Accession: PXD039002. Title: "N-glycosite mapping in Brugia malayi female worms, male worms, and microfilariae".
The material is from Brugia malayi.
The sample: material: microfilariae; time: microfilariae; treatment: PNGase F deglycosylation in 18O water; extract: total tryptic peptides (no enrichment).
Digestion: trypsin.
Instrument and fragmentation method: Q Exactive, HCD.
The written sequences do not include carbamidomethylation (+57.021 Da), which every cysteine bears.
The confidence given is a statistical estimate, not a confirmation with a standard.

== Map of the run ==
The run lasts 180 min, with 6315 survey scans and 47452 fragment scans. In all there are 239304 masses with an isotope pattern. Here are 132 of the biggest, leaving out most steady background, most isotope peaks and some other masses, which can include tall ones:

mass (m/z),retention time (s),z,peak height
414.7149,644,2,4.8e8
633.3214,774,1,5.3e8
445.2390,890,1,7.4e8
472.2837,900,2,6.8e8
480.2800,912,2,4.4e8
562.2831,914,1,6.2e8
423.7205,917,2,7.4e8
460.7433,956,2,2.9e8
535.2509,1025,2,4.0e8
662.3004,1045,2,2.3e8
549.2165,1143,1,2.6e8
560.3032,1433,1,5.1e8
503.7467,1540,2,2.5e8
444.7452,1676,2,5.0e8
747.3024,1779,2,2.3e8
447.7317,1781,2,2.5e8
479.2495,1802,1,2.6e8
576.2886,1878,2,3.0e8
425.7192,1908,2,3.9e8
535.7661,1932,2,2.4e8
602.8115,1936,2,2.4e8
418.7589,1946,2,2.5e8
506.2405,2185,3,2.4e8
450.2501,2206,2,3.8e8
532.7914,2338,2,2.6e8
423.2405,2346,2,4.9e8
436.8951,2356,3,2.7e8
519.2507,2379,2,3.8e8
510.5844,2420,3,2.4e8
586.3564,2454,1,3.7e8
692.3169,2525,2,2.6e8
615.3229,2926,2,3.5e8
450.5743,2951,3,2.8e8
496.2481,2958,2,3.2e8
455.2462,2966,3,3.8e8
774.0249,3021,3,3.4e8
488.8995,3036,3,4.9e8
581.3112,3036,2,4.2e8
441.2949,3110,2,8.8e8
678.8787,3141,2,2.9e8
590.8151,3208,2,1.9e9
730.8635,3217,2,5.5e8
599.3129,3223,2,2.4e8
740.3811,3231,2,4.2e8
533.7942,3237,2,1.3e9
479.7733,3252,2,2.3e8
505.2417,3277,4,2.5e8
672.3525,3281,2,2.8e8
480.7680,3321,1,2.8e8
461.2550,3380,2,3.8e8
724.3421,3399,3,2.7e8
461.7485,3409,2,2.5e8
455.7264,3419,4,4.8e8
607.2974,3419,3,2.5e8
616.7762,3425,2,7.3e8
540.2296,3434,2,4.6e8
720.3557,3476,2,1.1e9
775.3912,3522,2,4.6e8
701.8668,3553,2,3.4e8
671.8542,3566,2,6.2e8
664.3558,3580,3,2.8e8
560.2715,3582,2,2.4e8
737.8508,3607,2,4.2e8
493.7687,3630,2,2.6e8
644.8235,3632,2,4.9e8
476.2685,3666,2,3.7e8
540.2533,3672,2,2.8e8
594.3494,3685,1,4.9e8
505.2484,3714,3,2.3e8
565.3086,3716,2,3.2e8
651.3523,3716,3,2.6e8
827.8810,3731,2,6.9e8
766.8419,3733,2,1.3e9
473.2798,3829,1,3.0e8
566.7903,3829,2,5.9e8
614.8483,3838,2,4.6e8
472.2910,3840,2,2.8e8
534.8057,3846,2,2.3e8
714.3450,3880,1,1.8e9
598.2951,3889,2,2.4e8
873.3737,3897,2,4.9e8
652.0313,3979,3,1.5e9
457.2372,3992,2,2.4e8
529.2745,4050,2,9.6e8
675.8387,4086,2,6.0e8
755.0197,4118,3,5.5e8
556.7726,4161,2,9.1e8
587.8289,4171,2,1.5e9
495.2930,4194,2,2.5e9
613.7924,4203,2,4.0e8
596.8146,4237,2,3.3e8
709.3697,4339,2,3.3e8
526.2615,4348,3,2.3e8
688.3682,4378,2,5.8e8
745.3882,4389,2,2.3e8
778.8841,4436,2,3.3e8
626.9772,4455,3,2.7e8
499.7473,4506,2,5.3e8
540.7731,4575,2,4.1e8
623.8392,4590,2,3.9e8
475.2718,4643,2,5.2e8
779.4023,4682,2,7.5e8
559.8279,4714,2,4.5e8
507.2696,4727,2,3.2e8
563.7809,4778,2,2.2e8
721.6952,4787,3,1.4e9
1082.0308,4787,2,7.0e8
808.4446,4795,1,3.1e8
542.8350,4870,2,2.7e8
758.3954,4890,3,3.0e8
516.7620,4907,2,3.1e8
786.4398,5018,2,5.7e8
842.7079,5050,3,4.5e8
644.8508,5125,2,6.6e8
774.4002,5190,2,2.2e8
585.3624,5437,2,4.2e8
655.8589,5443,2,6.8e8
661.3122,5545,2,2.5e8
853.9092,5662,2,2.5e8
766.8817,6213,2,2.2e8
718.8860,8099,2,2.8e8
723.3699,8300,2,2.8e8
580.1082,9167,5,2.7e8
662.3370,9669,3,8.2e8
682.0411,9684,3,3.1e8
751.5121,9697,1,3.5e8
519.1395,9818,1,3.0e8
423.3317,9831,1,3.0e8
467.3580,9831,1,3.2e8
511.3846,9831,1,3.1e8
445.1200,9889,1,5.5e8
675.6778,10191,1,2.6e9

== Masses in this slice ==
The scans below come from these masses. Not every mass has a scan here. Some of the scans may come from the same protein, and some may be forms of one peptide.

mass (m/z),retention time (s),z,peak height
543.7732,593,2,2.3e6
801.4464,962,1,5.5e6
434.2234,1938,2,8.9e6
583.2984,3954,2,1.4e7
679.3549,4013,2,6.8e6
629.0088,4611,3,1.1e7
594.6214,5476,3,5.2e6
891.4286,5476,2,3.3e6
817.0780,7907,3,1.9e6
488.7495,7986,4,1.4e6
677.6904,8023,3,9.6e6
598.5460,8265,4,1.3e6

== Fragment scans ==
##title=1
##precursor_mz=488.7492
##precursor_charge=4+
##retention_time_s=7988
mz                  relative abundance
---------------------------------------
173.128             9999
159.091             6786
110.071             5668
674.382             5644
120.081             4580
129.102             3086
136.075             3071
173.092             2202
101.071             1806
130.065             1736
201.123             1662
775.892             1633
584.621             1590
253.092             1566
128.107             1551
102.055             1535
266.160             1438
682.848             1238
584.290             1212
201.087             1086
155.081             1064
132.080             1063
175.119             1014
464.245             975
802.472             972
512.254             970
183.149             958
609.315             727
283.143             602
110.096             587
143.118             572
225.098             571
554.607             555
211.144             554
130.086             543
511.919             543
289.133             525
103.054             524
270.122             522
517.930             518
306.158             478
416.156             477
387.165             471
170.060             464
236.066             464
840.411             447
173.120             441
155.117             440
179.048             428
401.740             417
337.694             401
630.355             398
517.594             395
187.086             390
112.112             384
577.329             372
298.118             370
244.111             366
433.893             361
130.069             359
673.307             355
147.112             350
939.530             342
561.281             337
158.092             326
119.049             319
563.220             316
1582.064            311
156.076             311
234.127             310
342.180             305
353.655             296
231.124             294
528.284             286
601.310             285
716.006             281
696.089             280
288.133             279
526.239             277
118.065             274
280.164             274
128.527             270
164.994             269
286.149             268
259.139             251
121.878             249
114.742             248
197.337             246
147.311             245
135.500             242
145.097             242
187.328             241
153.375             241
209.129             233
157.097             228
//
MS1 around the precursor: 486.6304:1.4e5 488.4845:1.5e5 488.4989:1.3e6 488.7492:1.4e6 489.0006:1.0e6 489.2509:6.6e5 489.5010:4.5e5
Fragment ions:
- 175.119: y1 +R
- 464.245: y4 +STT
- 577.329: y5 +L
- 674.382: y6 +P
- 337.694: y6²⁺
- 802.472: y7 +K
- 401.740: y7²⁺
- 939.530: y8 +H
- 609.315: y10²⁺ +YD
- 682.848: y11²⁺ +F
- 775.892: y12²⁺ +W
- 517.594: y12³⁺
- 840.411: y13²⁺ +E
- 584.290: y14³⁺ +A
- 201.123: b2 +TV
- 158.092: y1-NH3
- 259.139: y2-NH3
- 280.164: y5-H2O²⁺
- 173.128: a2
- 173.092: internal-AE-CO
- 183.149: internal-PL-CO
- 201.087: internal-AE
- 211.144: internal-PL
- 225.098: internal-DH-CO
- 253.092: internal-DH
- 266.160: internal-HK
- 387.165: internal-AEW
- 416.156: internal-YDH
- 563.220: internal-FYDH
- 102.055: imm E
- 110.071: imm H
- 120.081: imm F
- 136.075: imm Y
- 159.091: imm W
- 517.930: y12³⁺ isotope
- 584.621: y14³⁺ isotope
Rank 1: TVAEWFYDHKPLSTTR isolated at M+1 - firm
From: Pre-mRNA splicing factor PRP8, putative (A0A5S6PAX0)

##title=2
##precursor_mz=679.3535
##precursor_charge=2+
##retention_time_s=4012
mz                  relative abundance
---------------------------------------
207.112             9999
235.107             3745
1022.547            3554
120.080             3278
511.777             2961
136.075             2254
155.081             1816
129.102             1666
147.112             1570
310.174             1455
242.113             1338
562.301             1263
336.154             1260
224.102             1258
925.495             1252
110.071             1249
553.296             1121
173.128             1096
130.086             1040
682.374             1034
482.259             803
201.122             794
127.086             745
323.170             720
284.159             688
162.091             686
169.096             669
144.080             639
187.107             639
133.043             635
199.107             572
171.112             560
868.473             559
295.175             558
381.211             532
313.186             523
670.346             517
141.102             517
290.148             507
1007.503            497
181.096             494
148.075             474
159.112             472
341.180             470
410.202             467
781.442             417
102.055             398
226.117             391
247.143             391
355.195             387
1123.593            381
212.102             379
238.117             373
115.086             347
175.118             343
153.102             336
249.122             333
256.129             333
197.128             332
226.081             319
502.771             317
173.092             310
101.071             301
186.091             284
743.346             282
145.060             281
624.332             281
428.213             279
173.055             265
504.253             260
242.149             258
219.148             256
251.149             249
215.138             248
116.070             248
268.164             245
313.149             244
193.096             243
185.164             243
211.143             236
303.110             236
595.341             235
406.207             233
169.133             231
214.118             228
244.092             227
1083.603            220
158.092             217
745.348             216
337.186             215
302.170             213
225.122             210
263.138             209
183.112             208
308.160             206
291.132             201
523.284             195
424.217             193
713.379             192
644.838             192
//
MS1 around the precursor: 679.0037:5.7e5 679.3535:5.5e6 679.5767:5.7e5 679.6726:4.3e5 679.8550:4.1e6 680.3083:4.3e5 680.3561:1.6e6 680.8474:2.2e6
Fragment ions:
- 147.112: y1 +K
- 310.174: y2 +Y
- 381.211: y3 +A
- 482.259: y4 +T
- 595.341: y5 +L
- 682.374: y6 +S
- 781.442: y7 +V
- 868.473: y8 +S
- 925.495: y9 +G
- 1022.547: y10 +P
- 511.777: y10²⁺
- 1123.593: y11 +T
- 562.301: y11²⁺
- 235.107: b2 +SF
- 336.154: b3 +T
- 129.102: y1-H2O
- 130.086: y1-NH3
- 502.771: y10-H2O²⁺
- 553.296: y11-H2O²⁺
- 745.348: b8-H2O
- 207.112: a2
- 308.160: a3
- 670.346: precursor-H2O²⁺
- 127.086: internal-PG-CO
- 145.060: internal-GS
- 155.081: internal-PG
- 159.112: internal-SV-CO
- 169.096: internal-SV-H2O
- 171.112: internal-TP-CO
- 173.092: internal-TA
- 173.128: internal-SL-CO
- 181.096: internal-TP-H2O
- 183.112: internal-SL-H2O
- 187.107: internal-SV
- 197.128: internal-LT-H2O
- 199.107: internal-TP
- 201.122: internal-SL
- 215.138: internal-LT
- 224.102: internal-PGS-H2O
- 238.117: internal-TPG-H2O
- 242.113: internal-PGS
- 249.122: internal-FT
- 256.129: internal-TPG
- 284.159: internal-SLT-H2O
- 302.170: internal-SLT
- 341.180: internal-PGSV
- 428.213: internal-PGSVS
- 120.080: imm F
- 136.075: imm Y
Rank 1: SFTPGSVSLTAYK - firm
From: Pre-mRNA splicing factor PRP8, putative (A0A5S6PAX0)

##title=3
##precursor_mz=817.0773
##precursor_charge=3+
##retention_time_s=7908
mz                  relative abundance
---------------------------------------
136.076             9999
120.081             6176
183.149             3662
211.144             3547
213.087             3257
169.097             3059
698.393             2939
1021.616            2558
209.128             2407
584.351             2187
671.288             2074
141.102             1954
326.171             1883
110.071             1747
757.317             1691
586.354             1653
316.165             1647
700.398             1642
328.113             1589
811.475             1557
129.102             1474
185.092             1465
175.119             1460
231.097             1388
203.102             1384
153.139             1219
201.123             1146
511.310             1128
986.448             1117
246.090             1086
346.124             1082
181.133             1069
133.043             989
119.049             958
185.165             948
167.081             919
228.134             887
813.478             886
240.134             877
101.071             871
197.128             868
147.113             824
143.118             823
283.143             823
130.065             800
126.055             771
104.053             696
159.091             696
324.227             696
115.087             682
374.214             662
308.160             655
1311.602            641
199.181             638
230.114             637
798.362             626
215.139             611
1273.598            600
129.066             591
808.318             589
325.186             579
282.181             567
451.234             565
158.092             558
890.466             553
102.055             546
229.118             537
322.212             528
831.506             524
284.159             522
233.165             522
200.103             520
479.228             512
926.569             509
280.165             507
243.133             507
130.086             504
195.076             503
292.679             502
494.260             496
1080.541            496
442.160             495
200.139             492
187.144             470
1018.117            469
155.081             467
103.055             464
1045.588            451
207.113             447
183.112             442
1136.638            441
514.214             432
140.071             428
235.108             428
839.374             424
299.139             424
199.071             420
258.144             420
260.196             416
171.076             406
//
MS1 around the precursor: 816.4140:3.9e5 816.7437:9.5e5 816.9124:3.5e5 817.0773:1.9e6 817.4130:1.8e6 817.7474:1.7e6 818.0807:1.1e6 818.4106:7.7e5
Fragment ions:
- 175.119: y1 +R
- 374.214: y3 +AQ
- 584.351: y5 +PI
- 292.679: y5²⁺
- 698.393: y6 +N
- 811.475: y7 +I
- 1021.616: y9 +PL
- 511.310: y9²⁺
- 1136.638: y10 +D
- 231.097: b2 +TE
- 346.124: b3 +D
- 671.288: b6 +PDL
- 839.374: b8 +PA
- 986.448: b9 +F
- 158.092: y1-NH3
- 213.087: b2-H2O
- 328.113: b3-H2O
- 203.102: a2
- 282.181: internal-LPA
- 316.165: internal-PAF
- 324.227: internal-PLI
- 325.186: internal-INP
- 326.171: internal-PDL
- 442.160: internal-YYD
- 479.228: internal-PAFY
- 494.260: internal-PDLPA
- 757.317: internal-PAFYYD
- 101.071: imm Q
- 102.055: imm E
- 120.081: imm F
- 136.076: imm Y
Rank 1: TEDPDLPAFYYDPLINPIAQR isolated at M+1 - firm
From: Pre-mRNA splicing factor PRP8, putative (A0A5S6PAX0)

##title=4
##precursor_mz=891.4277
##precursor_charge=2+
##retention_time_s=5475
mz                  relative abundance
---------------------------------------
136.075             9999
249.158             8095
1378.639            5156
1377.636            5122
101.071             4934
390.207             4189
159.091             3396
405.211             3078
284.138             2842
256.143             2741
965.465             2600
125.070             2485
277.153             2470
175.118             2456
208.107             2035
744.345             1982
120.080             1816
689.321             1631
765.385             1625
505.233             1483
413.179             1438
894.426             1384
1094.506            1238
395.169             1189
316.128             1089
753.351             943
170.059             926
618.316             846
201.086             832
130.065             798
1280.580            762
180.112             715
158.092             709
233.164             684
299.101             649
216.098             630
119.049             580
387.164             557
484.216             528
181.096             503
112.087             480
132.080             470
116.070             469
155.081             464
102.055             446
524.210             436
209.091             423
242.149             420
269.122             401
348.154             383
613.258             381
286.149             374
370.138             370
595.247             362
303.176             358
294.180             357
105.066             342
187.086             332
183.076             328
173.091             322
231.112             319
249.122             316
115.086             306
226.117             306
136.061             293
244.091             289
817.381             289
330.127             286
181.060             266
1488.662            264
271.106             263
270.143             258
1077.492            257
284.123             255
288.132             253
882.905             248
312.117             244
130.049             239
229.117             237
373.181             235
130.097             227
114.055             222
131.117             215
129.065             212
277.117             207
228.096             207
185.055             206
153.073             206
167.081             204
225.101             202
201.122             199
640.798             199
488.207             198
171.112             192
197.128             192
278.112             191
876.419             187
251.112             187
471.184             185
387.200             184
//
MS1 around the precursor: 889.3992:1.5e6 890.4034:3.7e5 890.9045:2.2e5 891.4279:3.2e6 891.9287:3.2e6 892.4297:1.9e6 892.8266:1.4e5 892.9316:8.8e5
Fragment ions:
- 175.118: y1 +R
- 303.176: y2 +Q
- 390.207: y3 +S
- 505.233: y4 +D
- 618.316: y5 +I
- 765.385: y6 +F
- 894.426: y7 +E
- 965.465: y8 +A
- 1094.506: y9 +E
- 1280.580: y10 +W
- 640.798: y10²⁺
- 1377.636: y11 +P
- 689.321: y11²⁺
- 753.351: y12²⁺ +Q
- 277.153: b2 +YI
- 405.211: b3 +Q
- 817.381: b6 +PWE
- 158.092: y1-NH3
- 286.149: y2-NH3
- 373.181: y3-NH3
- 488.207: y4-NH3
- 876.419: y7-H2O
- 1488.662: y12-NH3
- 744.345: y12-H2O²⁺
- 387.200: b3-H2O
- 249.158: a2
- 882.905: precursor-NH3²⁺
- 173.091: internal-EA-CO
- 183.076: internal-EA-H2O
- 201.086: internal-EA
- 201.122: internal-ID-CO
- 216.098: internal-SQ
- 226.117: internal-QP
- 229.117: internal-ID
- 242.149: internal-IQ
- 249.122: internal-EF-CO
- 256.143: internal-PW-CO
- 277.117: internal-EF
- 284.138: internal-PW
- 288.132: internal-WE-CO
- 312.117: internal-EAE-H2O
- 316.128: internal-WE
- 330.127: internal-EAE
- 348.154: internal-AEF
- 387.164: internal-WEA
- 395.169: internal-PWE-H2O
- 413.179: internal-PWE
- 484.216: internal-PWEA
- 613.258: internal-PWEAE
- 101.071: imm Q
- 102.055: imm E
- 112.087: imm R-NH3
- 120.080: imm F
- 136.075: imm Y
- 159.091: imm W
- 1378.639: y11 isotope
Rank 1: YIQPWEAEFIDSQR - firm
From: Pre-mRNA splicing factor PRP8, putative (A0A5S6PAX0)

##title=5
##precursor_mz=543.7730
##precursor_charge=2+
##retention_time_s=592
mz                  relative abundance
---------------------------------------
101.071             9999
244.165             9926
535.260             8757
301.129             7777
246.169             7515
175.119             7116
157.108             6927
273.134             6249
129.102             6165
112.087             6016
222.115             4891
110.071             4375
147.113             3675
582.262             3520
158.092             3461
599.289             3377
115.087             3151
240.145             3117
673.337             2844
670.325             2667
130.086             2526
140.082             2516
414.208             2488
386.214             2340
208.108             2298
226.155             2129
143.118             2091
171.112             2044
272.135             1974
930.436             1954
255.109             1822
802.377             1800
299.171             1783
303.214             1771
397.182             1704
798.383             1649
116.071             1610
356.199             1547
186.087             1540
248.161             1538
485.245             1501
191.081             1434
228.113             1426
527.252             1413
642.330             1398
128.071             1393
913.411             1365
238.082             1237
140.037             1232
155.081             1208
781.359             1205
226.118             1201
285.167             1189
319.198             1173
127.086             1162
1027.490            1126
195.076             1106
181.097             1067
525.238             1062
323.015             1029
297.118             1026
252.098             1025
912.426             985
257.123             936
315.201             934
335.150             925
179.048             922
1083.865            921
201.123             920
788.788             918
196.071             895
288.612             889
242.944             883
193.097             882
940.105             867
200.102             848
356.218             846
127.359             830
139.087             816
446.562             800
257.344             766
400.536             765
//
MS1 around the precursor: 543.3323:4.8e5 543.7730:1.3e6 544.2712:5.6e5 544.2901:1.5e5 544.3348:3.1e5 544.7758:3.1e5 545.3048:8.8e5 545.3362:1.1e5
Fragment ions:
- 175.119: y1 +R
- 673.337: y6
- 802.377: y7 +E
- 930.436: y8 +Q
- 285.167: b2 +RQ
- 414.208: b3 +E
- 485.245: b4 +A
- 599.289: b5 +N
- 670.325: b6 +A
- 798.383: b7 +Q
- 912.426: b8 +N
- 157.108: y1-H2O
- 158.092: y1-NH3
- 272.135: y2-NH3
- 913.411: y8-NH3
- 397.182: b3-NH3
- 582.262: b5-NH3
- 781.359: b7-NH3
- 386.214: a3
- 642.330: a6
- 535.260: precursor-NH3²⁺
- 257.123: internal-ANA
- 101.071: imm Q
- 112.087: imm R-NH3
Rank 1: RQEANAQNR - firm
From: Pre-mRNA splicing factor PRP8, putative (A0A5S6PAX0)

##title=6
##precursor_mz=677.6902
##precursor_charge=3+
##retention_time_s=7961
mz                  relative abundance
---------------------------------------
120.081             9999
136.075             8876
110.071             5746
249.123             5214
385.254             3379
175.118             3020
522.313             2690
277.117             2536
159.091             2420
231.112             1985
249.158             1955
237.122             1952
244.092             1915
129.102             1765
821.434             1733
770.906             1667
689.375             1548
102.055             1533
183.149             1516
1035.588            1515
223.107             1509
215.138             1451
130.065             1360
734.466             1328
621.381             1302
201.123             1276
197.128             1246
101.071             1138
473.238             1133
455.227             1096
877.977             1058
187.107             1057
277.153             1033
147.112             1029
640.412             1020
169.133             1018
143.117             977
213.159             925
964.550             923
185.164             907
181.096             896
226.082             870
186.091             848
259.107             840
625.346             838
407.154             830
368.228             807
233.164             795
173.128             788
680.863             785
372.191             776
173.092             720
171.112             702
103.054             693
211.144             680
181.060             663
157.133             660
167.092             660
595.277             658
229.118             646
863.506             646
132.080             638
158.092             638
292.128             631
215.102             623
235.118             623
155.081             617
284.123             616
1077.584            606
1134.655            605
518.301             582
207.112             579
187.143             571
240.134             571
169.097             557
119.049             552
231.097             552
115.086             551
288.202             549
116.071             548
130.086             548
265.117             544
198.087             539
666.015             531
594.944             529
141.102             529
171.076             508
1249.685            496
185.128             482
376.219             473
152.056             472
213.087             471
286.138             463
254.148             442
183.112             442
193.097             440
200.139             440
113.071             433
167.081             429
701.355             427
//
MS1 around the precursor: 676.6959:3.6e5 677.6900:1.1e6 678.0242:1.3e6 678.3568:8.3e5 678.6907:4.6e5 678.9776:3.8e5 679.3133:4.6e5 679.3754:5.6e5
Fragment ions:
- 175.118: y1 +R
- 288.202: y2 +I
- 385.254: y3 +P
- 522.313: y4 +H
- 621.381: y5 +V
- 734.466: y6 +I
- 863.506: y7 +E
- 964.550: y8 +T
- 1035.588: y9 +A
- 518.301: y9²⁺
- 1134.655: y10 +V
- 1249.685: y11 +D
- 625.346: y11²⁺
- 689.375: y12²⁺ +Q
- 770.906: y13²⁺ +Y
- 821.434: y14²⁺ +T
- 877.977: y15²⁺ +L
- 277.117: b2 +EF
- 158.092: y1-NH3
- 368.228: y3-NH3
- 680.863: y12-NH3²⁺
- 259.107: b2-H2O
- 372.191: b3-H2O
- 473.238: b4-H2O
- 102.055: a1
- 249.123: a2
- 143.117: internal-VA-CO
- 155.081: internal-AT-H2O
- 171.112: internal-VA
- 173.092: internal-AT
- 183.149: internal-PI-CO
- 185.164: internal-IV-CO
- 187.107: internal-DV-CO
- 187.143: internal-LT-CO
- 197.128: internal-LT-H2O
- 211.144: internal-PI
- 213.087: internal-TE-H2O
- 213.159: internal-IV
- 215.102: internal-DV
- 215.138: internal-LT
- 231.097: internal-TE
- 235.118: internal-HP
- 237.122: internal-TY-CO
- 244.092: internal-QD
- 265.117: internal-TY
- 286.138: internal-DVA
- 292.128: internal-YQ
- 407.154: internal-YQD
- 101.071: imm Q
- 110.071: imm H
- 120.081: imm F
- 136.075: imm Y
Rank 1: EFLTYQDVATEIVHPIR - firm
From: Pre-mRNA splicing factor PRP8, putative (A0A5S6PAX0)

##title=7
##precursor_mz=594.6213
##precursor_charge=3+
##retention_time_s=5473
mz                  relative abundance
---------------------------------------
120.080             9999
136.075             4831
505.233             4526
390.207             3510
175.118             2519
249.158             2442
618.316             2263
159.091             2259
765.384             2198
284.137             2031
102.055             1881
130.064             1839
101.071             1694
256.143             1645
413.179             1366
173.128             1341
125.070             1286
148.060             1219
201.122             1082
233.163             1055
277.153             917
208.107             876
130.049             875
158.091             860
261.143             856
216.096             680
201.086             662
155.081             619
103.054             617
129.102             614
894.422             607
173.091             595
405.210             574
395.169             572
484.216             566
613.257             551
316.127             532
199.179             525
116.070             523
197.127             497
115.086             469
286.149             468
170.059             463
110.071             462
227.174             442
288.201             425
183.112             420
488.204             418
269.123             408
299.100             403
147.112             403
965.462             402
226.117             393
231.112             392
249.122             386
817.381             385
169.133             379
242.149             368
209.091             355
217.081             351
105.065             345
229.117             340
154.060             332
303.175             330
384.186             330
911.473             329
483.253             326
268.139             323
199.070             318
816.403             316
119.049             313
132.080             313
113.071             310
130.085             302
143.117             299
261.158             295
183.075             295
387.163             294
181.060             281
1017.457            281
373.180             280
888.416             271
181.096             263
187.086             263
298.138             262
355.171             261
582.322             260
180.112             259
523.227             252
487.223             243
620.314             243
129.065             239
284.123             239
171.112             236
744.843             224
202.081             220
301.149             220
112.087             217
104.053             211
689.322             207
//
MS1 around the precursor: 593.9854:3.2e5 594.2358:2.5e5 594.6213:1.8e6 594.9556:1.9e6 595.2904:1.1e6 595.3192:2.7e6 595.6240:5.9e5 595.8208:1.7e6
Same neutral mass as scan 4, in a different charge state and at about the same time. Shared peaks include that scan's y2, y3, y4, y5, y6, y7, y8 and y11²⁺.
Fragment ions:
- 175.118: y1 +R
- 303.175: y2 +Q
- 390.207: y3 +S
- 505.233: y4 +D
- 618.316: y5 +I
- 765.384: y6 +F
- 894.422: y7 +E
- 965.462: y8 +A
- 689.322: y11²⁺ +PWE
- 277.153: b2 +YI
- 405.210: b3 +Q
- 817.381: b6 +PWE
- 888.416: b7 +A
- 1017.457: b8 +E
- 158.091: y1-NH3
- 286.149: y2-NH3
- 373.180: y3-NH3
- 487.223: y4-H2O
- 488.204: y4-NH3
- 301.149: y5-NH3²⁺
- 744.843: y12-NH3²⁺
- 249.158: a2
- 173.091: internal-EA-CO
- 183.075: internal-EA-H2O
- 201.086: internal-EA
- 201.122: internal-ID-CO
- 216.096: internal-SQ
- 226.117: internal-QP
- 229.117: internal-ID
- 233.163: internal-FI-CO
- 242.149: internal-IQ
- 256.143: internal-PW-CO
- 261.158: internal-FI
- 284.137: internal-PW
- 316.127: internal-WE
- 387.163: internal-WEA
- 395.169: internal-PWE-H2O
- 413.179: internal-PWE
- 484.216: internal-PWEA
- 613.257: internal-PWEAE
- 101.071: imm Q
- 102.055: imm E
- 112.087: imm R-NH3
- 120.080: imm F
- 136.075: imm Y
- 159.091: imm W
Rank 1: YIQPWEAEFIDSQR - firm
From: Pre-mRNA splicing factor PRP8, putative (A0A5S6PAX0)

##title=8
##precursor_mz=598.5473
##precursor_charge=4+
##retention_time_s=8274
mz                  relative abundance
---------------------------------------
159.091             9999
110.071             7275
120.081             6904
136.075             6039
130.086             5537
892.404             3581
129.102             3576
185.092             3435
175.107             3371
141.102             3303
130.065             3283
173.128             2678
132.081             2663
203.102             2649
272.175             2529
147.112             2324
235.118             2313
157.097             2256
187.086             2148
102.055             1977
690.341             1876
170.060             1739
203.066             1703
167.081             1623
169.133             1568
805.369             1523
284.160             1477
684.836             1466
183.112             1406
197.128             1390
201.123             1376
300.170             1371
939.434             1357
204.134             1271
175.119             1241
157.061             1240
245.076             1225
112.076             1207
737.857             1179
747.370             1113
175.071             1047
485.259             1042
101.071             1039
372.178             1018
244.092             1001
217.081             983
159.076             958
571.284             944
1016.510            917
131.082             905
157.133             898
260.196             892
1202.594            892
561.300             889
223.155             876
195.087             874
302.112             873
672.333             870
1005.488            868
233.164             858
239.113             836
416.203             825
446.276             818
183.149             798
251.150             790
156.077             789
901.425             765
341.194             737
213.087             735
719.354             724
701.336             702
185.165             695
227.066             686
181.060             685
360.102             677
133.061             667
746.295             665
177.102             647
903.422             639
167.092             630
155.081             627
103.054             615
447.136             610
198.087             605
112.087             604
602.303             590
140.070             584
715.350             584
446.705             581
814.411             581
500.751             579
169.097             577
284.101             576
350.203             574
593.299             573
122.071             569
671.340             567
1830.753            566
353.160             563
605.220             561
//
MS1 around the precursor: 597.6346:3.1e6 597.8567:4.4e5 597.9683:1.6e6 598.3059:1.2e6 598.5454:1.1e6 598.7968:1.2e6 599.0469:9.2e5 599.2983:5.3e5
Fragment ions:
- 147.112: y1 +K
- 260.196: y2 +I
- 446.276: y3 +W
- 561.300: y4 +D
- 690.341: y5 +E
- 805.369: y6 +D
- 892.404: y7 +S
- 446.705: y7²⁺
- 1005.488: y8 +L
- 203.102: b2 +TT
- 903.422: b8
- 1016.510: b9 +I
- 1202.594: b10 +W
- 129.102: y1-H2O
- 130.086: y1-NH3
- 672.333: y5-H2O
- 185.092: b2-H2O
- 284.160: b3-H2O
- 684.836: b12-H2O²⁺
- 175.107: a2
- 360.102: internal-DED
- 372.178: internal-PHH
- 447.136: internal-SDED
- 485.259: internal-PHHI
- 671.340: internal-PHHIW
- 102.055: imm E
- 110.071: imm H
- 159.091: imm W
Rank 1: TTVTEPHHIWPSLSDEDWIK - firm
From: Pre-mRNA splicing factor PRP8, putative (A0A5S6PAX0)

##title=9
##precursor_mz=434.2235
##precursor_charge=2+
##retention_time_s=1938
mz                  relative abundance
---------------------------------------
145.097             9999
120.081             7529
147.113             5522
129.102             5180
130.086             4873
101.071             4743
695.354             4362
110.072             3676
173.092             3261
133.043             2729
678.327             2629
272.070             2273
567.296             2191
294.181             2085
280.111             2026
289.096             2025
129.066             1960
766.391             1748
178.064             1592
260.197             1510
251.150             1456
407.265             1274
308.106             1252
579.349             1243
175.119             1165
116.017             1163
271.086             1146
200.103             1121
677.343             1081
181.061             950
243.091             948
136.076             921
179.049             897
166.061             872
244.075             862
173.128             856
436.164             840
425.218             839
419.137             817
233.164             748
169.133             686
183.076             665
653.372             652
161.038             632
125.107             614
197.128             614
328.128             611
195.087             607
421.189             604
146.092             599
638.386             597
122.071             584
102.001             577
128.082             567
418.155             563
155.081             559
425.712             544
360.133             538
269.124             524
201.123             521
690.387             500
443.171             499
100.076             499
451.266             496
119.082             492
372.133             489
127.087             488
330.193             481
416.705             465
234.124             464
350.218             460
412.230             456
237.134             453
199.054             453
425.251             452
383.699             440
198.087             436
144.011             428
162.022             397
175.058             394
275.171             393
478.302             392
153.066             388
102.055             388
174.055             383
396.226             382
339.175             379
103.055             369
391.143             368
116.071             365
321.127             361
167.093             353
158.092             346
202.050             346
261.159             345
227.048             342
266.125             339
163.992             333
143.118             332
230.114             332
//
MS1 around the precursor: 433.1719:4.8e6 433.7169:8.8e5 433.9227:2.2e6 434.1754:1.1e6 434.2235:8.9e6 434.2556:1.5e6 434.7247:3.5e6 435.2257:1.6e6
Fragment ions:
- 147.113: y1 +K
- 260.197: y2 +L
- 407.265: y3 +F
- 567.296: y4 +C
- 695.354: y5 +Q
- 766.391: y6 +A
- 383.699: y6²⁺
- 173.092: b2 +TA
- 129.102: y1-H2O
- 130.086: y1-NH3
- 678.327: y5-NH3
- 155.081: b2-H2O
- 443.171: b4-H2O
- 145.097: a2
- 425.218: precursor-H2O²⁺
- 425.712: precursor-NH3²⁺
- 360.133: internal-AQC
- 421.189: internal-CFL
- 436.164: internal-QCF
- 101.071: imm Q
- 120.081: imm F
- 133.043: imm C(cam)
Rank 1: TAQCFLK - firm
From: Pre-mRNA splicing factor PRP8, putative (A0A5S6PAX0)

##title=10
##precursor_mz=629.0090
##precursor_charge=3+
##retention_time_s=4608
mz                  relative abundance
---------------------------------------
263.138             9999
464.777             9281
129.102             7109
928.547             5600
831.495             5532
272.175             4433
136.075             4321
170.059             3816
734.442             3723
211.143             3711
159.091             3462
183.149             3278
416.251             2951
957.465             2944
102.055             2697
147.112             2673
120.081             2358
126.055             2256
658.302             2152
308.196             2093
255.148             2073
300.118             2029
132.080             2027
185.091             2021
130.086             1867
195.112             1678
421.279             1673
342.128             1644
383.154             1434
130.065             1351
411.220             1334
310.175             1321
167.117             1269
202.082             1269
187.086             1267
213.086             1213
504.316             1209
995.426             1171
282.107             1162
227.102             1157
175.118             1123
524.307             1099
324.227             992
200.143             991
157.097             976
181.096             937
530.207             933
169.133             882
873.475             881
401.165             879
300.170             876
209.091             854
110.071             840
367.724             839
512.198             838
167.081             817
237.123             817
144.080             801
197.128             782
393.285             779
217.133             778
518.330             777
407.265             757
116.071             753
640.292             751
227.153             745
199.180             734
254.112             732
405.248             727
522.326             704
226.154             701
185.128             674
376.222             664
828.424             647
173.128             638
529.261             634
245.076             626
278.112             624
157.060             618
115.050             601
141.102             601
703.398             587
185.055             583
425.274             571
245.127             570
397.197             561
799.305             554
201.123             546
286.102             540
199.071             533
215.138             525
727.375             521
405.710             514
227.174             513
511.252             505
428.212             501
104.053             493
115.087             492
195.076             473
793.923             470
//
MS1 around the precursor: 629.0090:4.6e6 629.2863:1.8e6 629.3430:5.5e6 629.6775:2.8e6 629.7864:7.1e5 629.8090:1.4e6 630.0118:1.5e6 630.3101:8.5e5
Fragment ions:
- 147.112: y1 +K
- 310.175: y2 +Y
- 411.220: y3 +T
- 524.307: y4 +L
- 734.442: y6 +PL
- 367.724: y6²⁺
- 831.495: y7 +P
- 416.251: y7²⁺
- 928.547: y8 +P
- 464.777: y8²⁺
- 300.170: b2 +WI
- 727.375: b6
- 828.424: b7 +T
- 957.465: b8 +E
- 129.102: y1-H2O
- 130.086: y1-NH3
- 405.710: b7-H2O²⁺
- 272.175: a2
- 282.107: internal-PSD-H2O
- 300.118: internal-PSD
- 308.196: internal-PPL
- 324.227: internal-PLL
- 401.165: internal-PSDT
- 405.248: internal-PPPL
- 421.279: internal-PPLL
- 425.274: internal-PLLT
- 428.212: internal-KPSD
- 518.330: internal-PPPLL
- 522.326: internal-PPLLT
- 530.207: internal-PSDTE
- 102.055: imm E
- 136.075: imm Y
- 159.091: imm W
Rank 1: WIKPSDTEPPPLLTYK - firm
From: Pre-mRNA splicing factor PRP8, putative (A0A5S6PAX0)

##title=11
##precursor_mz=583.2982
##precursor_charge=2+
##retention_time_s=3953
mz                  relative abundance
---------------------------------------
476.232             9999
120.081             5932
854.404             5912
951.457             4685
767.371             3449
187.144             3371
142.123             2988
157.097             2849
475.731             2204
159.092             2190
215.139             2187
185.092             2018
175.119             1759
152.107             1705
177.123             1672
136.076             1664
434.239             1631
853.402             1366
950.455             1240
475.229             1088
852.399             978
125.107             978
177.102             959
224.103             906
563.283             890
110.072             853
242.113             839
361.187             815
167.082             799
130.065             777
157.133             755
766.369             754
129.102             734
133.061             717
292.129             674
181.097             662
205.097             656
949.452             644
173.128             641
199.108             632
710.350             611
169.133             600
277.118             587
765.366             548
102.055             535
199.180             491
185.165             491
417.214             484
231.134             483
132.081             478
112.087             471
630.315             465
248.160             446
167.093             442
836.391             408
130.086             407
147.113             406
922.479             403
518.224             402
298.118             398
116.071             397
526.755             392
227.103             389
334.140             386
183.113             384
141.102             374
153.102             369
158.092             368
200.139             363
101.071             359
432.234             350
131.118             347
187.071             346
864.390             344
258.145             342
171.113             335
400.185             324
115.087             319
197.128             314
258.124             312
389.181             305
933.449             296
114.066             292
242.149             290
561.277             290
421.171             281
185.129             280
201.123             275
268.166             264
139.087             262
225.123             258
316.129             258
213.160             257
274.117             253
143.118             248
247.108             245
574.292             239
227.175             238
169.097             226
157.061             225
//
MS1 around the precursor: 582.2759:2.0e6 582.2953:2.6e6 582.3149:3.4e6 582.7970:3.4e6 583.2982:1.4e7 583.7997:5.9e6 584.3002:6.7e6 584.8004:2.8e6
Fragment ions:
- 175.119: y1 +R
- 432.234: y3 +WA
- 561.277: y4 +E
- 765.366: y6 +GF
- 852.399: y7 +S
- 949.452: y8 +P
- 475.229: y8²⁺
- 215.139: b2 +LT
- 158.092: y1-NH3
- 197.128: b2-H2O
- 187.144: a2
- 224.103: internal-PSG-H2O
- 242.113: internal-PSG
- 274.117: internal-SGF-H2O
- 292.129: internal-SGF
- 316.129: internal-GFE-H2O
- 334.140: internal-GFE
- 389.181: internal-PSGF
- 421.171: internal-SGFE
- 518.224: internal-PSGFE
- 102.055: imm E
- 112.087: imm R-NH3
- 120.081: imm F
- 159.092: imm W
- 475.731: y8²⁺ isotope
- 476.232: y8²⁺ 2nd isotope
- 766.369: y6 isotope
- 767.371: y6 2nd isotope
- 853.402: y7 isotope
- 854.404: y7 2nd isotope
- 950.455: y8 isotope
- 951.457: y8 2nd isotope
Rank 1: LTPSGFEWAR isolated at M+2 - fair
From: Pre-mRNA splicing factor PRP8, putative (A0A5S6PAX0), if the peptide is right

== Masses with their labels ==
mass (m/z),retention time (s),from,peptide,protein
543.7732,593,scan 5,RQEANAQNR,"Pre-mRNA splicing factor PRP8, putative (A0A5S6PAX0)"
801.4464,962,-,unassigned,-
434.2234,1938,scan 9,TAQCFLK,"Pre-mRNA splicing factor PRP8, putative (A0A5S6PAX0)"
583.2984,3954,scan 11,LTPSGFEWAR isolated at M+2 (uncertain),"Pre-mRNA splicing factor PRP8, putative (A0A5S6PAX0), if the peptide is right"
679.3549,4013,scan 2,SFTPGSVSLTAYK,"Pre-mRNA splicing factor PRP8, putative (A0A5S6PAX0)"
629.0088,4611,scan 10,WIKPSDTEPPPLLTYK,"Pre-mRNA splicing factor PRP8, putative (A0A5S6PAX0)"
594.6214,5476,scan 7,YIQPWEAEFIDSQR,"Pre-mRNA splicing factor PRP8, putative (A0A5S6PAX0)"
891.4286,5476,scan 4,YIQPWEAEFIDSQR,"Pre-mRNA splicing factor PRP8, putative (A0A5S6PAX0)"
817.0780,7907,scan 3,TEDPDLPAFYYDPLINPIAQR isolated at M+1,"Pre-mRNA splicing factor PRP8, putative (A0A5S6PAX0)"
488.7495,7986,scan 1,TVAEWFYDHKPLSTTR isolated at M+1,"Pre-mRNA splicing factor PRP8, putative (A0A5S6PAX0)"
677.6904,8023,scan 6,EFLTYQDVATEIVHPIR,"Pre-mRNA splicing factor PRP8, putative (A0A5S6PAX0)"
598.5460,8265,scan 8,TTVTEPHHIWPSLSDEDWIK,"Pre-mRNA splicing factor PRP8, putative (A0A5S6PAX0)"

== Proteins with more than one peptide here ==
- Scans 1, 2, 3, 4, 5, 6, 7, 8, 9 and 10: 9 peptides of Pre-mRNA splicing factor PRP8, putative (A0A5S6PAX0). These scans cover residues 216-231, 357-377, 954-969, 1085-1101, 1240-1246, 1387-1400, 1409-1417, 1975-1994 and 2233-2245 of its 2353 residues. Scan 11 may belong here too.